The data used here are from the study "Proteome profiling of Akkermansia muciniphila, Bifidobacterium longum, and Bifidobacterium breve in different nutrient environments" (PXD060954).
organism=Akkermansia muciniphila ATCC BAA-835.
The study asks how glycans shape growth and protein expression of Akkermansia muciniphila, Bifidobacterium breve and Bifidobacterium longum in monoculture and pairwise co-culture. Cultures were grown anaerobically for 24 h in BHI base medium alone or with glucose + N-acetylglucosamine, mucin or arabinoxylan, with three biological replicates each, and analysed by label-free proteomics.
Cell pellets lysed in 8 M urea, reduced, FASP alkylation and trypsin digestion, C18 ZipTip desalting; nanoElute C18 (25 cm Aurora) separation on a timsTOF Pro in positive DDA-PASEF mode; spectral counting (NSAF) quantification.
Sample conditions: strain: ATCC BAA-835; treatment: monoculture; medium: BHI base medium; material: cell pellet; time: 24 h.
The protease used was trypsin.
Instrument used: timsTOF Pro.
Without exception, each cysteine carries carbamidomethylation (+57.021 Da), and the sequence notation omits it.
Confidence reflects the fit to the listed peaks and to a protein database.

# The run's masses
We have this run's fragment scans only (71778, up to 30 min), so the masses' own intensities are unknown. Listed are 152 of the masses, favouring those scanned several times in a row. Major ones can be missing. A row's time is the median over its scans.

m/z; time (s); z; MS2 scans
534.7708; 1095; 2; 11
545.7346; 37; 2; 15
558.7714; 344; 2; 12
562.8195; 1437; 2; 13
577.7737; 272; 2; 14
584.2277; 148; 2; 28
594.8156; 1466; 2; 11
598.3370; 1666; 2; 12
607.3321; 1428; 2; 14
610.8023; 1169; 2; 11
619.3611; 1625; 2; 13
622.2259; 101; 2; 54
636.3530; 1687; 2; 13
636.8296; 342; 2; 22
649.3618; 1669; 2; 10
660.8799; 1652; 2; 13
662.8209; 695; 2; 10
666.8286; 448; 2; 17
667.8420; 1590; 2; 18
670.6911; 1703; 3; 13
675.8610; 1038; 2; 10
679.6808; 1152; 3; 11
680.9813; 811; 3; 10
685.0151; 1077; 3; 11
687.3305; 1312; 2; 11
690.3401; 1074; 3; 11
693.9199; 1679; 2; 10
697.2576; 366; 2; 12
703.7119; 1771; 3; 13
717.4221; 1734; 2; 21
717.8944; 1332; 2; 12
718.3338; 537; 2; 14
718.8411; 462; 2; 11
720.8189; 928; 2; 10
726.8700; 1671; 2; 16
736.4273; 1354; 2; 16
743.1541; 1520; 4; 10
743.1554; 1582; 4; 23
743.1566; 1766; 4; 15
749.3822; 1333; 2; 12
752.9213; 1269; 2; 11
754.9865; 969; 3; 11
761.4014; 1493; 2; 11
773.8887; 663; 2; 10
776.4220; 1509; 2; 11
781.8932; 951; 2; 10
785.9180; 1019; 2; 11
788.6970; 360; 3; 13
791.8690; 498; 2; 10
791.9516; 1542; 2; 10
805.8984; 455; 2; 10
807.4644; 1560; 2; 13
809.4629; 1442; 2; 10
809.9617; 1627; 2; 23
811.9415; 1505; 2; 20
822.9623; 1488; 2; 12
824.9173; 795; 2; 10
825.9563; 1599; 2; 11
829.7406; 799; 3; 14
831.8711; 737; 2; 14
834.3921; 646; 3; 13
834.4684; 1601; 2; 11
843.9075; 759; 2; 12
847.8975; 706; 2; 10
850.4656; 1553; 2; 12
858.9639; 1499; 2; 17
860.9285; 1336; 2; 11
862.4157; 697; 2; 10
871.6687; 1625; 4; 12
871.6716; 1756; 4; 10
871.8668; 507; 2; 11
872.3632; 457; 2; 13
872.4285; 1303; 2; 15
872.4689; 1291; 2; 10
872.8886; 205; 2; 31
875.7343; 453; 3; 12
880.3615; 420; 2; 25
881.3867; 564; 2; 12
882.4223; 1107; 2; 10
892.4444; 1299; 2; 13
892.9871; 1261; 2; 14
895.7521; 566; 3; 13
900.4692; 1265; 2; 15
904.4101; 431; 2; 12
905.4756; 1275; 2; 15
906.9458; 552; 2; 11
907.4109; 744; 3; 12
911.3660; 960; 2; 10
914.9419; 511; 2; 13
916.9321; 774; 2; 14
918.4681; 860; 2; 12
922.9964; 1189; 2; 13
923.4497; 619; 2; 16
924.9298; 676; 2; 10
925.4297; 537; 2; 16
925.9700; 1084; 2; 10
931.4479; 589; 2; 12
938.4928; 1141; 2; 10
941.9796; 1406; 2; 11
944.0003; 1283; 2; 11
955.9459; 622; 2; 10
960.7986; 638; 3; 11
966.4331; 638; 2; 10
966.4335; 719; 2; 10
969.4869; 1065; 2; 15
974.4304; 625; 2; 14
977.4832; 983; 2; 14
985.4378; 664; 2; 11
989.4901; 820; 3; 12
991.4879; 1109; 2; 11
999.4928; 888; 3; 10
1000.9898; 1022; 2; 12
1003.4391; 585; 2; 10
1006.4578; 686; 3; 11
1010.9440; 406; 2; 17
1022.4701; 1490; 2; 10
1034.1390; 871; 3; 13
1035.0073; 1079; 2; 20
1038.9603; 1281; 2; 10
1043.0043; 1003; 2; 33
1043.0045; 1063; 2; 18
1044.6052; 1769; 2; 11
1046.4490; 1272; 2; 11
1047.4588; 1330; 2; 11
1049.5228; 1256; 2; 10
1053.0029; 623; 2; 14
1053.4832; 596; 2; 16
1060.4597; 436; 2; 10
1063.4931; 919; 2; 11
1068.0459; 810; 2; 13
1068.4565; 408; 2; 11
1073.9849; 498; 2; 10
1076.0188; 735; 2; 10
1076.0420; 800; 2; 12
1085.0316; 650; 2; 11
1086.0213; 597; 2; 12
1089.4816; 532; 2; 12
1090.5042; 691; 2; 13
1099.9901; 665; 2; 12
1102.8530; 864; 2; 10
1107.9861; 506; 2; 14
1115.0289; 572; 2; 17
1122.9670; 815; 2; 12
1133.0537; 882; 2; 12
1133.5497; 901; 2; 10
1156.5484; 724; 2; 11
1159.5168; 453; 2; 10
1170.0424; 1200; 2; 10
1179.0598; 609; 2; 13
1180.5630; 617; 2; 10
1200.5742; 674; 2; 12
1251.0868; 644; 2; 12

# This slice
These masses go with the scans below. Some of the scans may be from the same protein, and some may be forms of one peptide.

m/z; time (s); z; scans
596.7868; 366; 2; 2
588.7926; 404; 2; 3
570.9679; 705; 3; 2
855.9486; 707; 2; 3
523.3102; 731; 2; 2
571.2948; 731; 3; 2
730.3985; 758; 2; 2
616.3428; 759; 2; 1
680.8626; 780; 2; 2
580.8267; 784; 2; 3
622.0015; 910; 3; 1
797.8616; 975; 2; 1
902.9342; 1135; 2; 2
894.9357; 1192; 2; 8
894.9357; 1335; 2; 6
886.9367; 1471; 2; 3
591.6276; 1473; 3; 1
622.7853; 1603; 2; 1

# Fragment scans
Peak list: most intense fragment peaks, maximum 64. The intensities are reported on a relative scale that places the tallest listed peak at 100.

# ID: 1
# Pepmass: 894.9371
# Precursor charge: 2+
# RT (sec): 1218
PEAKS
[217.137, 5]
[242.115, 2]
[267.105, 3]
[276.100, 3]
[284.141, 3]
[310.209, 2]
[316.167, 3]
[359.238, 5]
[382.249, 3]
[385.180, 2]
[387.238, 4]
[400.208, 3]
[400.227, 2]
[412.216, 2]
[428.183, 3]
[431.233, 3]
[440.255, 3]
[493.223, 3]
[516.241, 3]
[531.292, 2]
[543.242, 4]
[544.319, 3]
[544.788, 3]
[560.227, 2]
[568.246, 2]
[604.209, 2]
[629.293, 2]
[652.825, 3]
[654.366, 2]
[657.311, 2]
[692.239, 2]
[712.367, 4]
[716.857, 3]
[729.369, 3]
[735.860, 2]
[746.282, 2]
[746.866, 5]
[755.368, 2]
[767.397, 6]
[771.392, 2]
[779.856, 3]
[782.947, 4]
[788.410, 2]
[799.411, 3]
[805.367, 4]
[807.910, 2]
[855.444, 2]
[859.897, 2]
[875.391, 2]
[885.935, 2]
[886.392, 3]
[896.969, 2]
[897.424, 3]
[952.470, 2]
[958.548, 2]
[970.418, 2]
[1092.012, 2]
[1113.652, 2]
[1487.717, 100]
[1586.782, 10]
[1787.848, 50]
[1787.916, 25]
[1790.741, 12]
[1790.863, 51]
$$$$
Top hit: AMVPLSEM[+15.9949]FGYSTAIR
Conf.: 0.90
Fragment ions: 284.141 b(3)-H2O; 310.209 internal VPL; 359.238 y(3); 735.860 y(13)-NH3++; 767.397 y(7); 875.391 b(8); 885.935 precursor-H2O++; 897.424 y(8)-NH3; 1487.717 y(13); 1586.782 y(14)

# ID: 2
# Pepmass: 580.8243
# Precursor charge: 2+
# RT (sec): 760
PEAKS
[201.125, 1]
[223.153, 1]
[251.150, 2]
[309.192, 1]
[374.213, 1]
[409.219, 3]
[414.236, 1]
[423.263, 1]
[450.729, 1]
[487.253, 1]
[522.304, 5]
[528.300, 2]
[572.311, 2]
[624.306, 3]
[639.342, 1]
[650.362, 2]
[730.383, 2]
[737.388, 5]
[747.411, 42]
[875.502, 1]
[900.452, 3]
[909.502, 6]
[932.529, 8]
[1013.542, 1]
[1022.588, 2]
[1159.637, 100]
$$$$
Top hit: DIGKPQIAYR
Conf.: 0.99
Fragment ions: 201.125 a(2); 374.213 y(6)++; 409.219 y(3); 414.236 b(4); 522.304 y(4); 572.311 precursor-NH3++; 639.342 b(6); 650.362 y(5); 730.383 y(6)-NH3; 747.411 y(6); 875.502 y(7); 932.529 y(8)

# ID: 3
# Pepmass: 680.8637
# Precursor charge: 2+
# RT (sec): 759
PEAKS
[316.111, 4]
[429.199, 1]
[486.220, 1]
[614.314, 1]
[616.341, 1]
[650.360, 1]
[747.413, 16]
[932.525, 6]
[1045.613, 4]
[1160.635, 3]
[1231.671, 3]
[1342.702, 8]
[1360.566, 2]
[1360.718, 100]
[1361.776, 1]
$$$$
Against scan 2, this peptide measures about 200.08 Da heavier. Recurring here: that scan's y(5), y(6) and y(8). Shifted by that mass: that scan's b(4) to 614.314 (b(6) here).
Top hit: EADIGKPQIAYR
Conf.: 0.99
Fragment ions: 316.111 b(3); 429.199 b(4); 486.220 b(5); 614.314 b(6); 616.341 y(11)++; 650.360 y(5); 747.413 y(6); 932.525 y(8); 1045.613 y(9); 1160.635 y(10); 1231.671 y(11); 1360.718 precursor

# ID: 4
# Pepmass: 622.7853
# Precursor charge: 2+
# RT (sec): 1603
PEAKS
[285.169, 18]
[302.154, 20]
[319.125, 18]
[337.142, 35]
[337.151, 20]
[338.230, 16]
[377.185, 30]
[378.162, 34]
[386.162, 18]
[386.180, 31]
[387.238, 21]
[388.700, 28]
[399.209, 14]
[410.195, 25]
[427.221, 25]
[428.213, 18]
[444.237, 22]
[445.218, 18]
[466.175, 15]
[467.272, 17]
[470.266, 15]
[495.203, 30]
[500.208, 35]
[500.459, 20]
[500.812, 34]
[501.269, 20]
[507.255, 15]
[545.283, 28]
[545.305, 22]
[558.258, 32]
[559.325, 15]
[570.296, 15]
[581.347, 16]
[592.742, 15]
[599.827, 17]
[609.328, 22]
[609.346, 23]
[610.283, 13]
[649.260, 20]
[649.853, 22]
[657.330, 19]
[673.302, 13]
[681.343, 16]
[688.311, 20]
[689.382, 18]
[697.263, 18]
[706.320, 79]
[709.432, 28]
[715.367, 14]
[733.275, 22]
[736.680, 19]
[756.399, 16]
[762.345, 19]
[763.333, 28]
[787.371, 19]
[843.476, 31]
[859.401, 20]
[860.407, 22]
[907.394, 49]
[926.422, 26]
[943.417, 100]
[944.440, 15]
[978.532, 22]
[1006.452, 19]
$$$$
Top hit: AMVPLSEMFGY
Conf.: 0.55
Fragment ions: 302.154 b(3); 386.162 y(3); 399.209 b(4); 733.275 y(6); 859.401 b(8); 943.417 y(8); 1006.452 b(9)

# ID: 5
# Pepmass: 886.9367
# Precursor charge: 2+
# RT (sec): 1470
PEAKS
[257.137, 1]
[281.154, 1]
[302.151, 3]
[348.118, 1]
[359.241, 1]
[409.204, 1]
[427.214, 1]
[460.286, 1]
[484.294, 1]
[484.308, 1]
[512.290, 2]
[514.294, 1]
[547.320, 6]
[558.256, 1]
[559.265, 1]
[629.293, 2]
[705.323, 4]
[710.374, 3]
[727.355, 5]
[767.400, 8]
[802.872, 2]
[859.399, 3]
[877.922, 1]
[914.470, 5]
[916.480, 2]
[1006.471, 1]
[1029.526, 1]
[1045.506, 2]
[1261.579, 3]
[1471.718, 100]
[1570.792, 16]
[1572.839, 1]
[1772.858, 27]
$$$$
Relative to scan 1, the neutral mass is about 16.00 Da lighter. The peaks in common include scan 1's y(3) and y(7). Shifted by that mass: scan 1's b(8) to 859.399, y(13) to 1471.718, y(14) to 1570.792.
Top hit: AMVPLSEMFGYSTAIR
Conf.: 0.99
Fragment ions: 302.151 b(3); 348.118 internal SEM; 359.241 y(3); 427.214 internal PLSE; 460.286 y(4); 484.294 a(5); 512.290 b(5); 547.320 y(5); 558.256 internal PLSEM; 705.323 internal PLSEMF; 710.374 y(6); 727.355 y(13)-H2O++; 767.400 y(7); 859.399 b(8); 877.922 precursor-H2O++; 914.470 y(8); 1006.471 b(9); 1045.506 y(9); 1261.579 y(11); 1471.718 y(13); 1570.792 y(14); 1772.858 precursor

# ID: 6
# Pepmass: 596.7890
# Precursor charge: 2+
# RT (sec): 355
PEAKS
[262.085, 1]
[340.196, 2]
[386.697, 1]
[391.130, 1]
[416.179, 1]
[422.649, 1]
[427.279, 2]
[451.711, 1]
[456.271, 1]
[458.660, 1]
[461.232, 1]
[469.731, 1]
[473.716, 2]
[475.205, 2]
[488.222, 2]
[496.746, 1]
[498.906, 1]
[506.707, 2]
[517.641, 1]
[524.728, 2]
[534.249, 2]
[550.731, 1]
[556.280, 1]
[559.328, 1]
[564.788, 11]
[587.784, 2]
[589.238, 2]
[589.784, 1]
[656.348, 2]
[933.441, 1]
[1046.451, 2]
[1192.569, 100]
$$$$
Top hit: RGQISNM[+15.9949]ENK
Conf.: 0.60
Fragment ions: 564.788 precursor-CH4SO++; 587.784 precursor-H2O++; 656.348 b(6); 1046.451 b(9); 1192.569 precursor

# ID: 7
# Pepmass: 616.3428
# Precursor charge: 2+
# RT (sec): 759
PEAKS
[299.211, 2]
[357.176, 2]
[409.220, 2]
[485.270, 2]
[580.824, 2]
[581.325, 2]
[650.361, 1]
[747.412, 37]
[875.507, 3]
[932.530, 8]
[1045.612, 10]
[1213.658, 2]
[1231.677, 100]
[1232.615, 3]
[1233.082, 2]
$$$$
Relative to scan 2, the neutral mass is about 71.04 Da heavier. Shared peaks include scan 2's y(3), y(5), y(6), y(7) and y(8). Shifted by that mass: that scan's b(4) to 485.270 (b(5) here).
Top hit: ADIGKPQIAYR
Conf.: 0.99
Fragment ions: 357.176 b(4); 409.220 y(3); 485.270 b(5); 580.824 y(10)++; 581.325 y(10)++ iso1; 650.361 y(5); 747.412 y(6); 875.507 y(7); 932.530 y(8); 1045.612 y(9); 1231.677 precursor

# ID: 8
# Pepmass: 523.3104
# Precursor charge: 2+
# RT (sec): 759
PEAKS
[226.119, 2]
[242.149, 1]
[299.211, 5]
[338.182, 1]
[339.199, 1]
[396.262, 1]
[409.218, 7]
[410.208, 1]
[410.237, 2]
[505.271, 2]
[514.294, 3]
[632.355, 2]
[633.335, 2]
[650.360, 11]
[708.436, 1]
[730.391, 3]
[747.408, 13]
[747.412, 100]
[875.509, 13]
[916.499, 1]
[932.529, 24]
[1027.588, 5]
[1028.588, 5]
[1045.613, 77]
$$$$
Against scan 2, the neutral mass is about 115.03 Da lighter. Shared peaks include that scan's y(3), y(5), y(6), y(7) and y(8). Moved by the same mass: that scan's b(4) to 299.211 (b(3) here).
Top hit: IGKPQIAYR
Conf.: 0.99
Fragment ions: 226.119 internal PQ; 242.149 internal QI; 299.211 b(3); 338.182 y(2); 339.199 internal PQI; 396.262 b(4); 409.218 y(3); 410.237 internal PQIA; 505.271 y(4)-NH3; 633.335 y(5)-NH3; 650.360 y(5); 708.436 b(7); 730.391 y(6)-NH3; 747.412 y(6); 875.509 y(7); 932.529 y(8); 1045.613 precursor

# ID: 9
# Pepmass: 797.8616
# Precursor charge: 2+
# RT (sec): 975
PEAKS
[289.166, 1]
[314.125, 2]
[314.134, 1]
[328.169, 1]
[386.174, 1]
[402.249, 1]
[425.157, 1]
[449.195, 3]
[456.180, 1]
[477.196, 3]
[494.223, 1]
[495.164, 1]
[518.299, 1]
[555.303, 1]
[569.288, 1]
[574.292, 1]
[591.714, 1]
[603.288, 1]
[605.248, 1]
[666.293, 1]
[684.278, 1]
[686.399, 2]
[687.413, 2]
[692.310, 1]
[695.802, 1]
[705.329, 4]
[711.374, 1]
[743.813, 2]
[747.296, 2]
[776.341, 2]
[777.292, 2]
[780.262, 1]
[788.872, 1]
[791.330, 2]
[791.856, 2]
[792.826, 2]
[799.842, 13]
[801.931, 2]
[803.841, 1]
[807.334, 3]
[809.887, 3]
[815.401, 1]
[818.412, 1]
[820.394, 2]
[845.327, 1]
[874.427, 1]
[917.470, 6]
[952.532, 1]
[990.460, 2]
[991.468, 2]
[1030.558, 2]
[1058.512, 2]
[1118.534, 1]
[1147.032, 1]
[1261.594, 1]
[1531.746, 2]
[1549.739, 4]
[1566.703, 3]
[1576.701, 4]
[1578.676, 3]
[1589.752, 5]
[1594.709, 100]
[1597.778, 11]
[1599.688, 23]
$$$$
Top hit: PTDYQGDIMGDLNR
Conf.: 0.90
Fragment ions: 289.166 y(2); 314.134 b(3); 402.249 y(3); 477.196 b(4); 574.292 y(5); 605.248 b(5); 705.329 y(6); 777.292 b(7); 788.872 precursor-H2O++; 818.412 y(7); 990.460 y(9); 1118.534 y(10); 1594.709 precursor

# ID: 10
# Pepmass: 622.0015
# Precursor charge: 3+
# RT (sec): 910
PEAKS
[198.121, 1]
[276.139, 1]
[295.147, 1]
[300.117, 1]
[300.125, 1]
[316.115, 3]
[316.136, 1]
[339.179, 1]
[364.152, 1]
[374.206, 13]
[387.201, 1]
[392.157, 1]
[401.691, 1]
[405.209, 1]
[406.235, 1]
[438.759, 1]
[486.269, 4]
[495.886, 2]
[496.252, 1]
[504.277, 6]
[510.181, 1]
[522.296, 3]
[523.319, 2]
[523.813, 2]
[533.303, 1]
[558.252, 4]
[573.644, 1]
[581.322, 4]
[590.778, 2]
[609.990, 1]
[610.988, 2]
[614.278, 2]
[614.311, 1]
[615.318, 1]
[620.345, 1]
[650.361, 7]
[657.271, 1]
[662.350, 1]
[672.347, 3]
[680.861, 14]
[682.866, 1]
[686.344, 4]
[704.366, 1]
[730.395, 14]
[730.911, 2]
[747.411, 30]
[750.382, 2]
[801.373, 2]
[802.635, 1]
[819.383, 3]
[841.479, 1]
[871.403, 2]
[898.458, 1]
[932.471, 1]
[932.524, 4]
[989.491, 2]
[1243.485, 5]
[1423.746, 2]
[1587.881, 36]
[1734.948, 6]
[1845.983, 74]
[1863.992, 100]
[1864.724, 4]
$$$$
Against scan 3, the neutral mass is about 503.27 Da heavier. The peaks in common include that scan's y(5), y(6) and y(8). Shifted by that mass: that scan's b(3) to 819.383 (b(7) here), b(4) to 932.471 (b(8) here), b(5) to 989.491 (b(9) here), y(11) to 1734.948 (y(15) here).
Top hit: EFKVEADIGKPQIAYR
Conf.: 0.99
Fragment ions: 316.115 internal EAD; 374.206 y(6)++; 387.201 b(3)-H2O; 401.691 b(7)-NH3++; 405.209 b(3); 486.269 b(4)-H2O; 504.277 b(4); 522.296 y(4); 523.319 y(9)++; 615.318 b(5)-H2O; 650.361 y(5); 672.347 y(12)-NH3++; 680.861 y(12)++; 686.344 b(6)-H2O; 704.366 b(6); 730.395 y(13)++; 747.411 y(6); 801.373 b(7)-H2O; 819.383 b(7); 932.471 b(8); 932.524 y(8); 989.491 b(9); 1587.881 y(14); 1734.948 y(15); 1863.992 precursor

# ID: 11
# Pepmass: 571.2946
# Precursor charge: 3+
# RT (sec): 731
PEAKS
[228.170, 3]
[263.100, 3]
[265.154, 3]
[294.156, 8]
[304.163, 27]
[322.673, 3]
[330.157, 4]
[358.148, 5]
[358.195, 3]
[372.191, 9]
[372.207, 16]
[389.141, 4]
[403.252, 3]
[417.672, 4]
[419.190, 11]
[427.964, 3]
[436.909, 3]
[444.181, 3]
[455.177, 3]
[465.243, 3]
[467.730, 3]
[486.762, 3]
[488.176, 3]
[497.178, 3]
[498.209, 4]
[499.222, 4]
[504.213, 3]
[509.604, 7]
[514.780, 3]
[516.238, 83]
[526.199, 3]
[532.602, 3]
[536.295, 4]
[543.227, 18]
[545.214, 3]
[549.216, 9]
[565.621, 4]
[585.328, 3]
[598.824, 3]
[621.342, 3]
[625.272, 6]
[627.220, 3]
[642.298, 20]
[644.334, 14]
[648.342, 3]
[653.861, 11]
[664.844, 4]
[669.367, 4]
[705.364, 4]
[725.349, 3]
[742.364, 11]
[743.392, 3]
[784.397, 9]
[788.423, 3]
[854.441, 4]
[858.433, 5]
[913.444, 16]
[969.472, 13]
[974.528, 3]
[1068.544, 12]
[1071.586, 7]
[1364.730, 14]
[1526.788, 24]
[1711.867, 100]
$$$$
Top hit: GQYGHVVIDVKPN[+0.9840]ER
Conf.: 0.99
Fragment ions: 228.170 internal VK; 294.156 internal GHV; 304.163 y(2); 322.673 y(5)++; 358.148 internal YGH; 372.207 y(6)++; 389.141 b(4)-NH3; 419.190 y(3); 499.222 y(4)-NH3; 509.604 y(13)+++; 516.238 y(4); 526.199 b(5)-NH3; 543.227 b(5); 565.621 precursor-NH3+++; 585.328 y(10)++; 598.824 b(11)++; 625.272 b(6)-NH3; 642.298 b(6); 644.334 y(5); 653.861 y(11)++; 743.392 y(6); 854.441 b(8); 858.433 y(7); 969.472 b(9); 1068.544 b(10); 1526.788 y(13); 1711.867 precursor

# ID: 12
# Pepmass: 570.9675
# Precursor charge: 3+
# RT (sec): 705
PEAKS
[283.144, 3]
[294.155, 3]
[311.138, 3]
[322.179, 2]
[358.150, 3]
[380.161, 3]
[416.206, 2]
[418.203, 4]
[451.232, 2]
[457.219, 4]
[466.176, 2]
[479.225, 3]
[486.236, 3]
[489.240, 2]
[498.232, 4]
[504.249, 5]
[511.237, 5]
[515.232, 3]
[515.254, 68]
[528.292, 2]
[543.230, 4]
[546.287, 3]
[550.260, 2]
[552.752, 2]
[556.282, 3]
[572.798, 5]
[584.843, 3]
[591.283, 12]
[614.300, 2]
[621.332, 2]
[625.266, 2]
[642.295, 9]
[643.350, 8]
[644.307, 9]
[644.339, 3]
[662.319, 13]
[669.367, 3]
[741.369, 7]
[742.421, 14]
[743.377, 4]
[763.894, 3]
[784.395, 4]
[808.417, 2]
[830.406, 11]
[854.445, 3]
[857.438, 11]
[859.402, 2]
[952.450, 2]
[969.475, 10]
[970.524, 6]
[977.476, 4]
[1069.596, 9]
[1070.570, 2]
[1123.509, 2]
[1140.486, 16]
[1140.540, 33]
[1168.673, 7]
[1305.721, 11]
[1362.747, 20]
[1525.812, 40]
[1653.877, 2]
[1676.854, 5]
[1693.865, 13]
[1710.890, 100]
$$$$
Against scan 11, the neutral mass is about 0.98 Da lighter. The peaks in common include scan 11's b(5), b(6), b(8) and b(9). Moved by the same mass, divided by the ion's charge: scan 11's y(3) to 418.203, y(4) to 515.254, y(5) to 643.350, y(5)++ to 322.179, y(6) to 742.421.
Top hit: GQYGHVVIDVKPNER
Conf.: 0.99
Fragment ions: 294.155 internal GHV; 322.179 y(5)++; 358.150 internal YGH; 418.203 y(3); 457.219 internal YGHV; 498.232 y(4)-NH3; 515.232 a(5); 515.254 y(4); 543.230 b(5); 584.843 y(10)++; 614.300 a(6); 625.266 b(6)-NH3; 642.295 b(6); 643.350 y(5); 741.369 b(7); 742.421 y(6); 854.445 b(8); 857.438 y(7); 952.450 b(9)-NH3; 969.475 b(9); 970.524 y(8); 1069.596 y(9); 1168.673 y(10); 1305.721 y(11); 1362.747 y(12); 1525.812 y(13); 1653.877 y(14); 1710.890 precursor

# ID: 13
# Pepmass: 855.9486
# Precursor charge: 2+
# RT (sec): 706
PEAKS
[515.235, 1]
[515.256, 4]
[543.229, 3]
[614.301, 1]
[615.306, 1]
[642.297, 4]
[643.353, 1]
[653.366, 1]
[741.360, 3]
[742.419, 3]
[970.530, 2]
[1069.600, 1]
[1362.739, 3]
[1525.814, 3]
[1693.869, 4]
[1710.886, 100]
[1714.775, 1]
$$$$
The same neutral mass as scan 12, in a different charge state and at about the same time. The peaks in common include scan 12's b(7), y(4), y(5), y(6), y(8), y(9), y(12) and y(13).
Top hit: GQYGHVVIDVKPNER
Conf.: 0.99
Fragment ions: 515.235 a(5); 515.256 y(4); 543.229 b(5); 614.301 a(6); 642.297 b(6); 643.353 y(5); 653.366 y(11)++; 741.360 b(7); 742.419 y(6); 970.530 y(8); 1069.600 y(9); 1362.739 y(12); 1525.814 y(13); 1710.886 precursor

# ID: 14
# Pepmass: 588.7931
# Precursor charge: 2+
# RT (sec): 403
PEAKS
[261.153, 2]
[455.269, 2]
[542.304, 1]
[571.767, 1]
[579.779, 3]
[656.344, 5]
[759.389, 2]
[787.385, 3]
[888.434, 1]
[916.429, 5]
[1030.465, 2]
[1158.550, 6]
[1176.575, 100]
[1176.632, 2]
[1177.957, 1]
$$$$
Top hit: RGQISNMENK
Conf.: 0.99
Fragment ions: 261.153 y(2); 455.269 b(4); 542.304 b(5); 579.779 precursor-H2O++; 656.344 b(6); 759.389 a(7); 787.385 b(7); 888.434 a(8); 916.429 b(8); 1030.465 b(9); 1176.575 precursor

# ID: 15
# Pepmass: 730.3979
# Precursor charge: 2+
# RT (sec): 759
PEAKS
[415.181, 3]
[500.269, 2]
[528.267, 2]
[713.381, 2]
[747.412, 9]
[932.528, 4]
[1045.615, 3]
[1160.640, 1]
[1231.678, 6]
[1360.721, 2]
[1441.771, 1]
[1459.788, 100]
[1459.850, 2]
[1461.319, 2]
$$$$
Against scan 3, this peptide measures about 99.07 Da heavier. Recurring here: scan 3's y(6), y(8), y(9), y(10) and y(11). Shifted by that mass: that scan's b(3) to 415.181 (b(4) here), b(4) to 528.267 (b(5) here), b(6) to 713.381 (b(7) here).
Top hit: VEADIGKPQIAYR
Conf.: 0.99
Fragment ions: 415.181 b(4); 500.269 a(5); 528.267 b(5); 713.381 b(7); 747.412 y(6); 932.528 y(8); 1045.615 y(9); 1160.640 y(10); 1231.678 y(11); 1360.721 y(12); 1459.788 precursor

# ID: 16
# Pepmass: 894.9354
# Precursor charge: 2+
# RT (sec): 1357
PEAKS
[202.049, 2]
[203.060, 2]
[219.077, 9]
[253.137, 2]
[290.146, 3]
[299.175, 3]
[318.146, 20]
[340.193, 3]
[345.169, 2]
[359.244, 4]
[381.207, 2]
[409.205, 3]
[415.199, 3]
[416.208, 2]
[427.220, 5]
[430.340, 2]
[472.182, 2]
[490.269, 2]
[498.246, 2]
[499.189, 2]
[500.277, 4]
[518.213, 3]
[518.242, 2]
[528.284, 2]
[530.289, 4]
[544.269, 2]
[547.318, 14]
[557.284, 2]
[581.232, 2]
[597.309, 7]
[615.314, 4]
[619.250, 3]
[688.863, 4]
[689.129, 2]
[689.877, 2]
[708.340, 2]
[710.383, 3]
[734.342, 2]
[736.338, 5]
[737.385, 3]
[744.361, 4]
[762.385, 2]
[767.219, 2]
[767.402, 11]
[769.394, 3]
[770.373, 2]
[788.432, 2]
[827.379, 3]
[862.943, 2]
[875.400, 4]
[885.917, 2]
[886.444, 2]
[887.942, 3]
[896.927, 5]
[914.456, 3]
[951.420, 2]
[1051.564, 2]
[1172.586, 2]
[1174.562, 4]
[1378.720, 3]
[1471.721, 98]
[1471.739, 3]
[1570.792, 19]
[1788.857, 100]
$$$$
Same precursor as scan 1, but 2 min later. A modification may sit on another residue here, which would move the fragments between the two sites. Recurring here: scan 1's b(8), y(3) and y(7).
Top hit: AM[+15.9949]VPLSEMFGYSTAIR
Conf.: 0.99
Fragment ions: 219.077 b(2); 318.146 b(3); 359.244 y(3); 415.199 b(4); 427.220 internal PLSE; 528.284 b(5); 530.289 y(5)-NH3; 547.318 y(5); 597.309 b(6)-H2O; 615.314 b(6); 710.383 y(6); 744.361 b(7); 767.402 y(7); 875.400 b(8); 885.917 precursor-H2O++; 914.456 y(8); 1174.562 y(10); 1471.721 y(13); 1570.792 y(14); 1788.857 precursor

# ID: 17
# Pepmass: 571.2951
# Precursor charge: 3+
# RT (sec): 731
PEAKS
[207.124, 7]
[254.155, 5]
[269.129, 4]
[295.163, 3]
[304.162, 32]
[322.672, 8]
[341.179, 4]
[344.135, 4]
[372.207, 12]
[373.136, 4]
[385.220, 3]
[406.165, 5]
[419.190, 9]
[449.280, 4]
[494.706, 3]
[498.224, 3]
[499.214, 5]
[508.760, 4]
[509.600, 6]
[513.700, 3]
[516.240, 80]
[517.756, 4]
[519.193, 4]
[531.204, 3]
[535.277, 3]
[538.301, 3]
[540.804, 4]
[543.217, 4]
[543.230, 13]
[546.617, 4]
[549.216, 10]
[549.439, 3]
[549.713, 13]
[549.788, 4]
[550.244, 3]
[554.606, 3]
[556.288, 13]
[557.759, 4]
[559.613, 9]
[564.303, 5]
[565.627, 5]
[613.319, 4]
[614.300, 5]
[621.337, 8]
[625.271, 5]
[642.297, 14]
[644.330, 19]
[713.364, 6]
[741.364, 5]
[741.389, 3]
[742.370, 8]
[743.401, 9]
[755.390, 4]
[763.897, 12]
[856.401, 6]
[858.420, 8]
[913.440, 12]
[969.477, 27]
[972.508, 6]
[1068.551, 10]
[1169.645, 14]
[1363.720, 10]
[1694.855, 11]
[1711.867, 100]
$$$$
The same precursor as scan 11 and at about the same time. The peaks in common include that scan's y(3), y(4), y(5), y(5)++, y(6), y(6)++, y(7) and y(13)+++.
Top hit: GQYGHVVIDVKPN[+0.9840]ER
Conf.: 0.99
Fragment ions: 304.162 y(2); 322.672 y(5)++; 341.179 internal KPN[+0.9840]; 372.207 y(6)++; 406.165 b(4); 419.190 y(3); 498.224 y(4)-H2O; 499.214 y(4)-NH3; 509.600 y(13)+++; 516.240 y(4); 543.230 b(5); 565.627 precursor-NH3+++; 614.300 a(6); 625.271 b(6)-NH3; 642.297 b(6); 644.330 y(5); 741.364 b(7); 743.401 y(6); 755.390 y(13)-NH3++; 763.897 y(13)++; 858.420 y(7); 969.477 b(9); 1068.551 b(10); 1169.645 y(10); 1363.720 y(12); 1711.867 precursor

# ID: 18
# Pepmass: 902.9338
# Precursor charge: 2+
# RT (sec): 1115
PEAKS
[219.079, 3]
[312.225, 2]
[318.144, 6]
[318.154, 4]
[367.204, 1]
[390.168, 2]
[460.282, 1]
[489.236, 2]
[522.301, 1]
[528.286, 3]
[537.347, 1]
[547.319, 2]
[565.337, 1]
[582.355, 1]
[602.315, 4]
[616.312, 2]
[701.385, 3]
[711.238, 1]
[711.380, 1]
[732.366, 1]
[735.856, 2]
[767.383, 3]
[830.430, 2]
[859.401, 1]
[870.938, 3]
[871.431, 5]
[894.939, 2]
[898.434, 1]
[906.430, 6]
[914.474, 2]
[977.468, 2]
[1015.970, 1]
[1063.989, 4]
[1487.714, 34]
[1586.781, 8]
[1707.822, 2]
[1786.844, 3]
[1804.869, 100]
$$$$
Relative to scan 16, the neutral mass is about 16.00 Da heavier. The peaks in common include that scan's b(2), b(3), b(5), y(5) and y(8). Shifted by that mass: scan 16's y(13) to 1487.714, y(14) to 1586.781.
Top hit: AM[+15.9949]VPLSEM[+15.9949]FGYSTAIR
Conf.: 0.90
Fragment ions: 219.079 b(2); 318.144 b(3); 460.282 y(4); 528.286 b(5); 547.319 y(5); 735.856 y(13)-NH3++; 870.938 precursor-CH4SO++; 914.474 y(8); 1487.714 y(13); 1586.781 y(14)
Probable second peptide in the scan: VPYEIVEAPNGDAYIR, charge 2, m/z 903.45; its peaks: 489.236 b(4); 522.301 y(4); 602.315 b(5); 701.385 b(6); 830.430 b(7)

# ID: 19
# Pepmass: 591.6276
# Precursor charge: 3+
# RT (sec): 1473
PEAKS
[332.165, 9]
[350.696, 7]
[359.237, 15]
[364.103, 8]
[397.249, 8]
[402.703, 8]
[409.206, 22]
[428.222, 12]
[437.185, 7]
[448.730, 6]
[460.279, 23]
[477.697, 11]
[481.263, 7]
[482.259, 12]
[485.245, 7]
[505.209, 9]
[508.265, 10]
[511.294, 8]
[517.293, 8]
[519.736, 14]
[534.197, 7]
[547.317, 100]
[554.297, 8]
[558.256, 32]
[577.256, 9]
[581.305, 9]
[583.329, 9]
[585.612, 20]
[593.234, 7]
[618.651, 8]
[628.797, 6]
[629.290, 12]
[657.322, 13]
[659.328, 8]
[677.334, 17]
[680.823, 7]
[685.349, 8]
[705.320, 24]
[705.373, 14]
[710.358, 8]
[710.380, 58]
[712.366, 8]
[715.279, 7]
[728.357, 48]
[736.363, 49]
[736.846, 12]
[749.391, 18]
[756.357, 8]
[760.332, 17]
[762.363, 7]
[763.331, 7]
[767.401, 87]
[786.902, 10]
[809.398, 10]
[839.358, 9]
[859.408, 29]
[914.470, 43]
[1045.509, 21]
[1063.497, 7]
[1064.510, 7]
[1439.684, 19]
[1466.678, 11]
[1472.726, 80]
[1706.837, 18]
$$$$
Same neutral mass as scan 5, at another charge and at about the same time. Shared peaks include that scan's b(8), y(3), y(5), y(6), y(7), y(8) and y(9).
Top hit: AMVPLSEMFGYSTAIR
Conf.: 0.99
Fragment ions: 359.237 y(3); 448.730 y(8)-H2O++; 547.317 y(5); 558.256 internal PLSEM; 581.305 b(6)-H2O; 705.320 internal PLSEMF; 710.358 b(7)-H2O; 710.380 y(6); 728.357 b(7); 736.363 y(13)++; 749.391 y(7)-H2O; 767.401 y(7); 859.408 b(8); 914.470 y(8); 1045.509 y(9); 1063.497 b(10); 1064.510 b(10) iso1

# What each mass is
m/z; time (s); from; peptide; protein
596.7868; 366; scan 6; RGQISNM[+15.9949]ENK (uncertain); fusA, if the peptide is right
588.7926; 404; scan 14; RGQISNMENK; fusA
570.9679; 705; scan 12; GQYGHVVIDVKPNER; fusA
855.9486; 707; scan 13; GQYGHVVIDVKPNER; fusA
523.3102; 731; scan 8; IGKPQIAYR; fusA
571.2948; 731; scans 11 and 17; GQYGHVVIDVKPN[+0.9840]ER; fusA
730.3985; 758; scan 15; VEADIGKPQIAYR; fusA
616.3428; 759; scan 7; ADIGKPQIAYR; fusA
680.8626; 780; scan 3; EADIGKPQIAYR; fusA
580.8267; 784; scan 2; DIGKPQIAYR; fusA
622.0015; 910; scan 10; EFKVEADIGKPQIAYR; fusA
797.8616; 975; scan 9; PTDYQGDIMGDLNR; fusA
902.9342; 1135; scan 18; AM[+15.9949]VPLSEM[+15.9949]FGYSTAIR; fusA
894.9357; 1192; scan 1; AMVPLSEM[+15.9949]FGYSTAIR; fusA
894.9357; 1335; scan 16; AM[+15.9949]VPLSEMFGYSTAIR; fusA
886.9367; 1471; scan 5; AMVPLSEMFGYSTAIR; fusA
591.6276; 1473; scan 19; AMVPLSEMFGYSTAIR; fusA
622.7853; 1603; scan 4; AMVPLSEMFGY (uncertain); fusA, if the peptide is right

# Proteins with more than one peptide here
- Scans 1, 2, 3, 5, 7, 8, 9, 10, 11, 12, 13, 14, 15, 16, 17, 18 and 19: 10 peptides of Elongation factor G (fusA, B2UMU2). These scans cover residues 491-506, 527-541, 635-648, 650-659 and 667-682 of its 715 residues. Scans 4 and 6 may belong here too.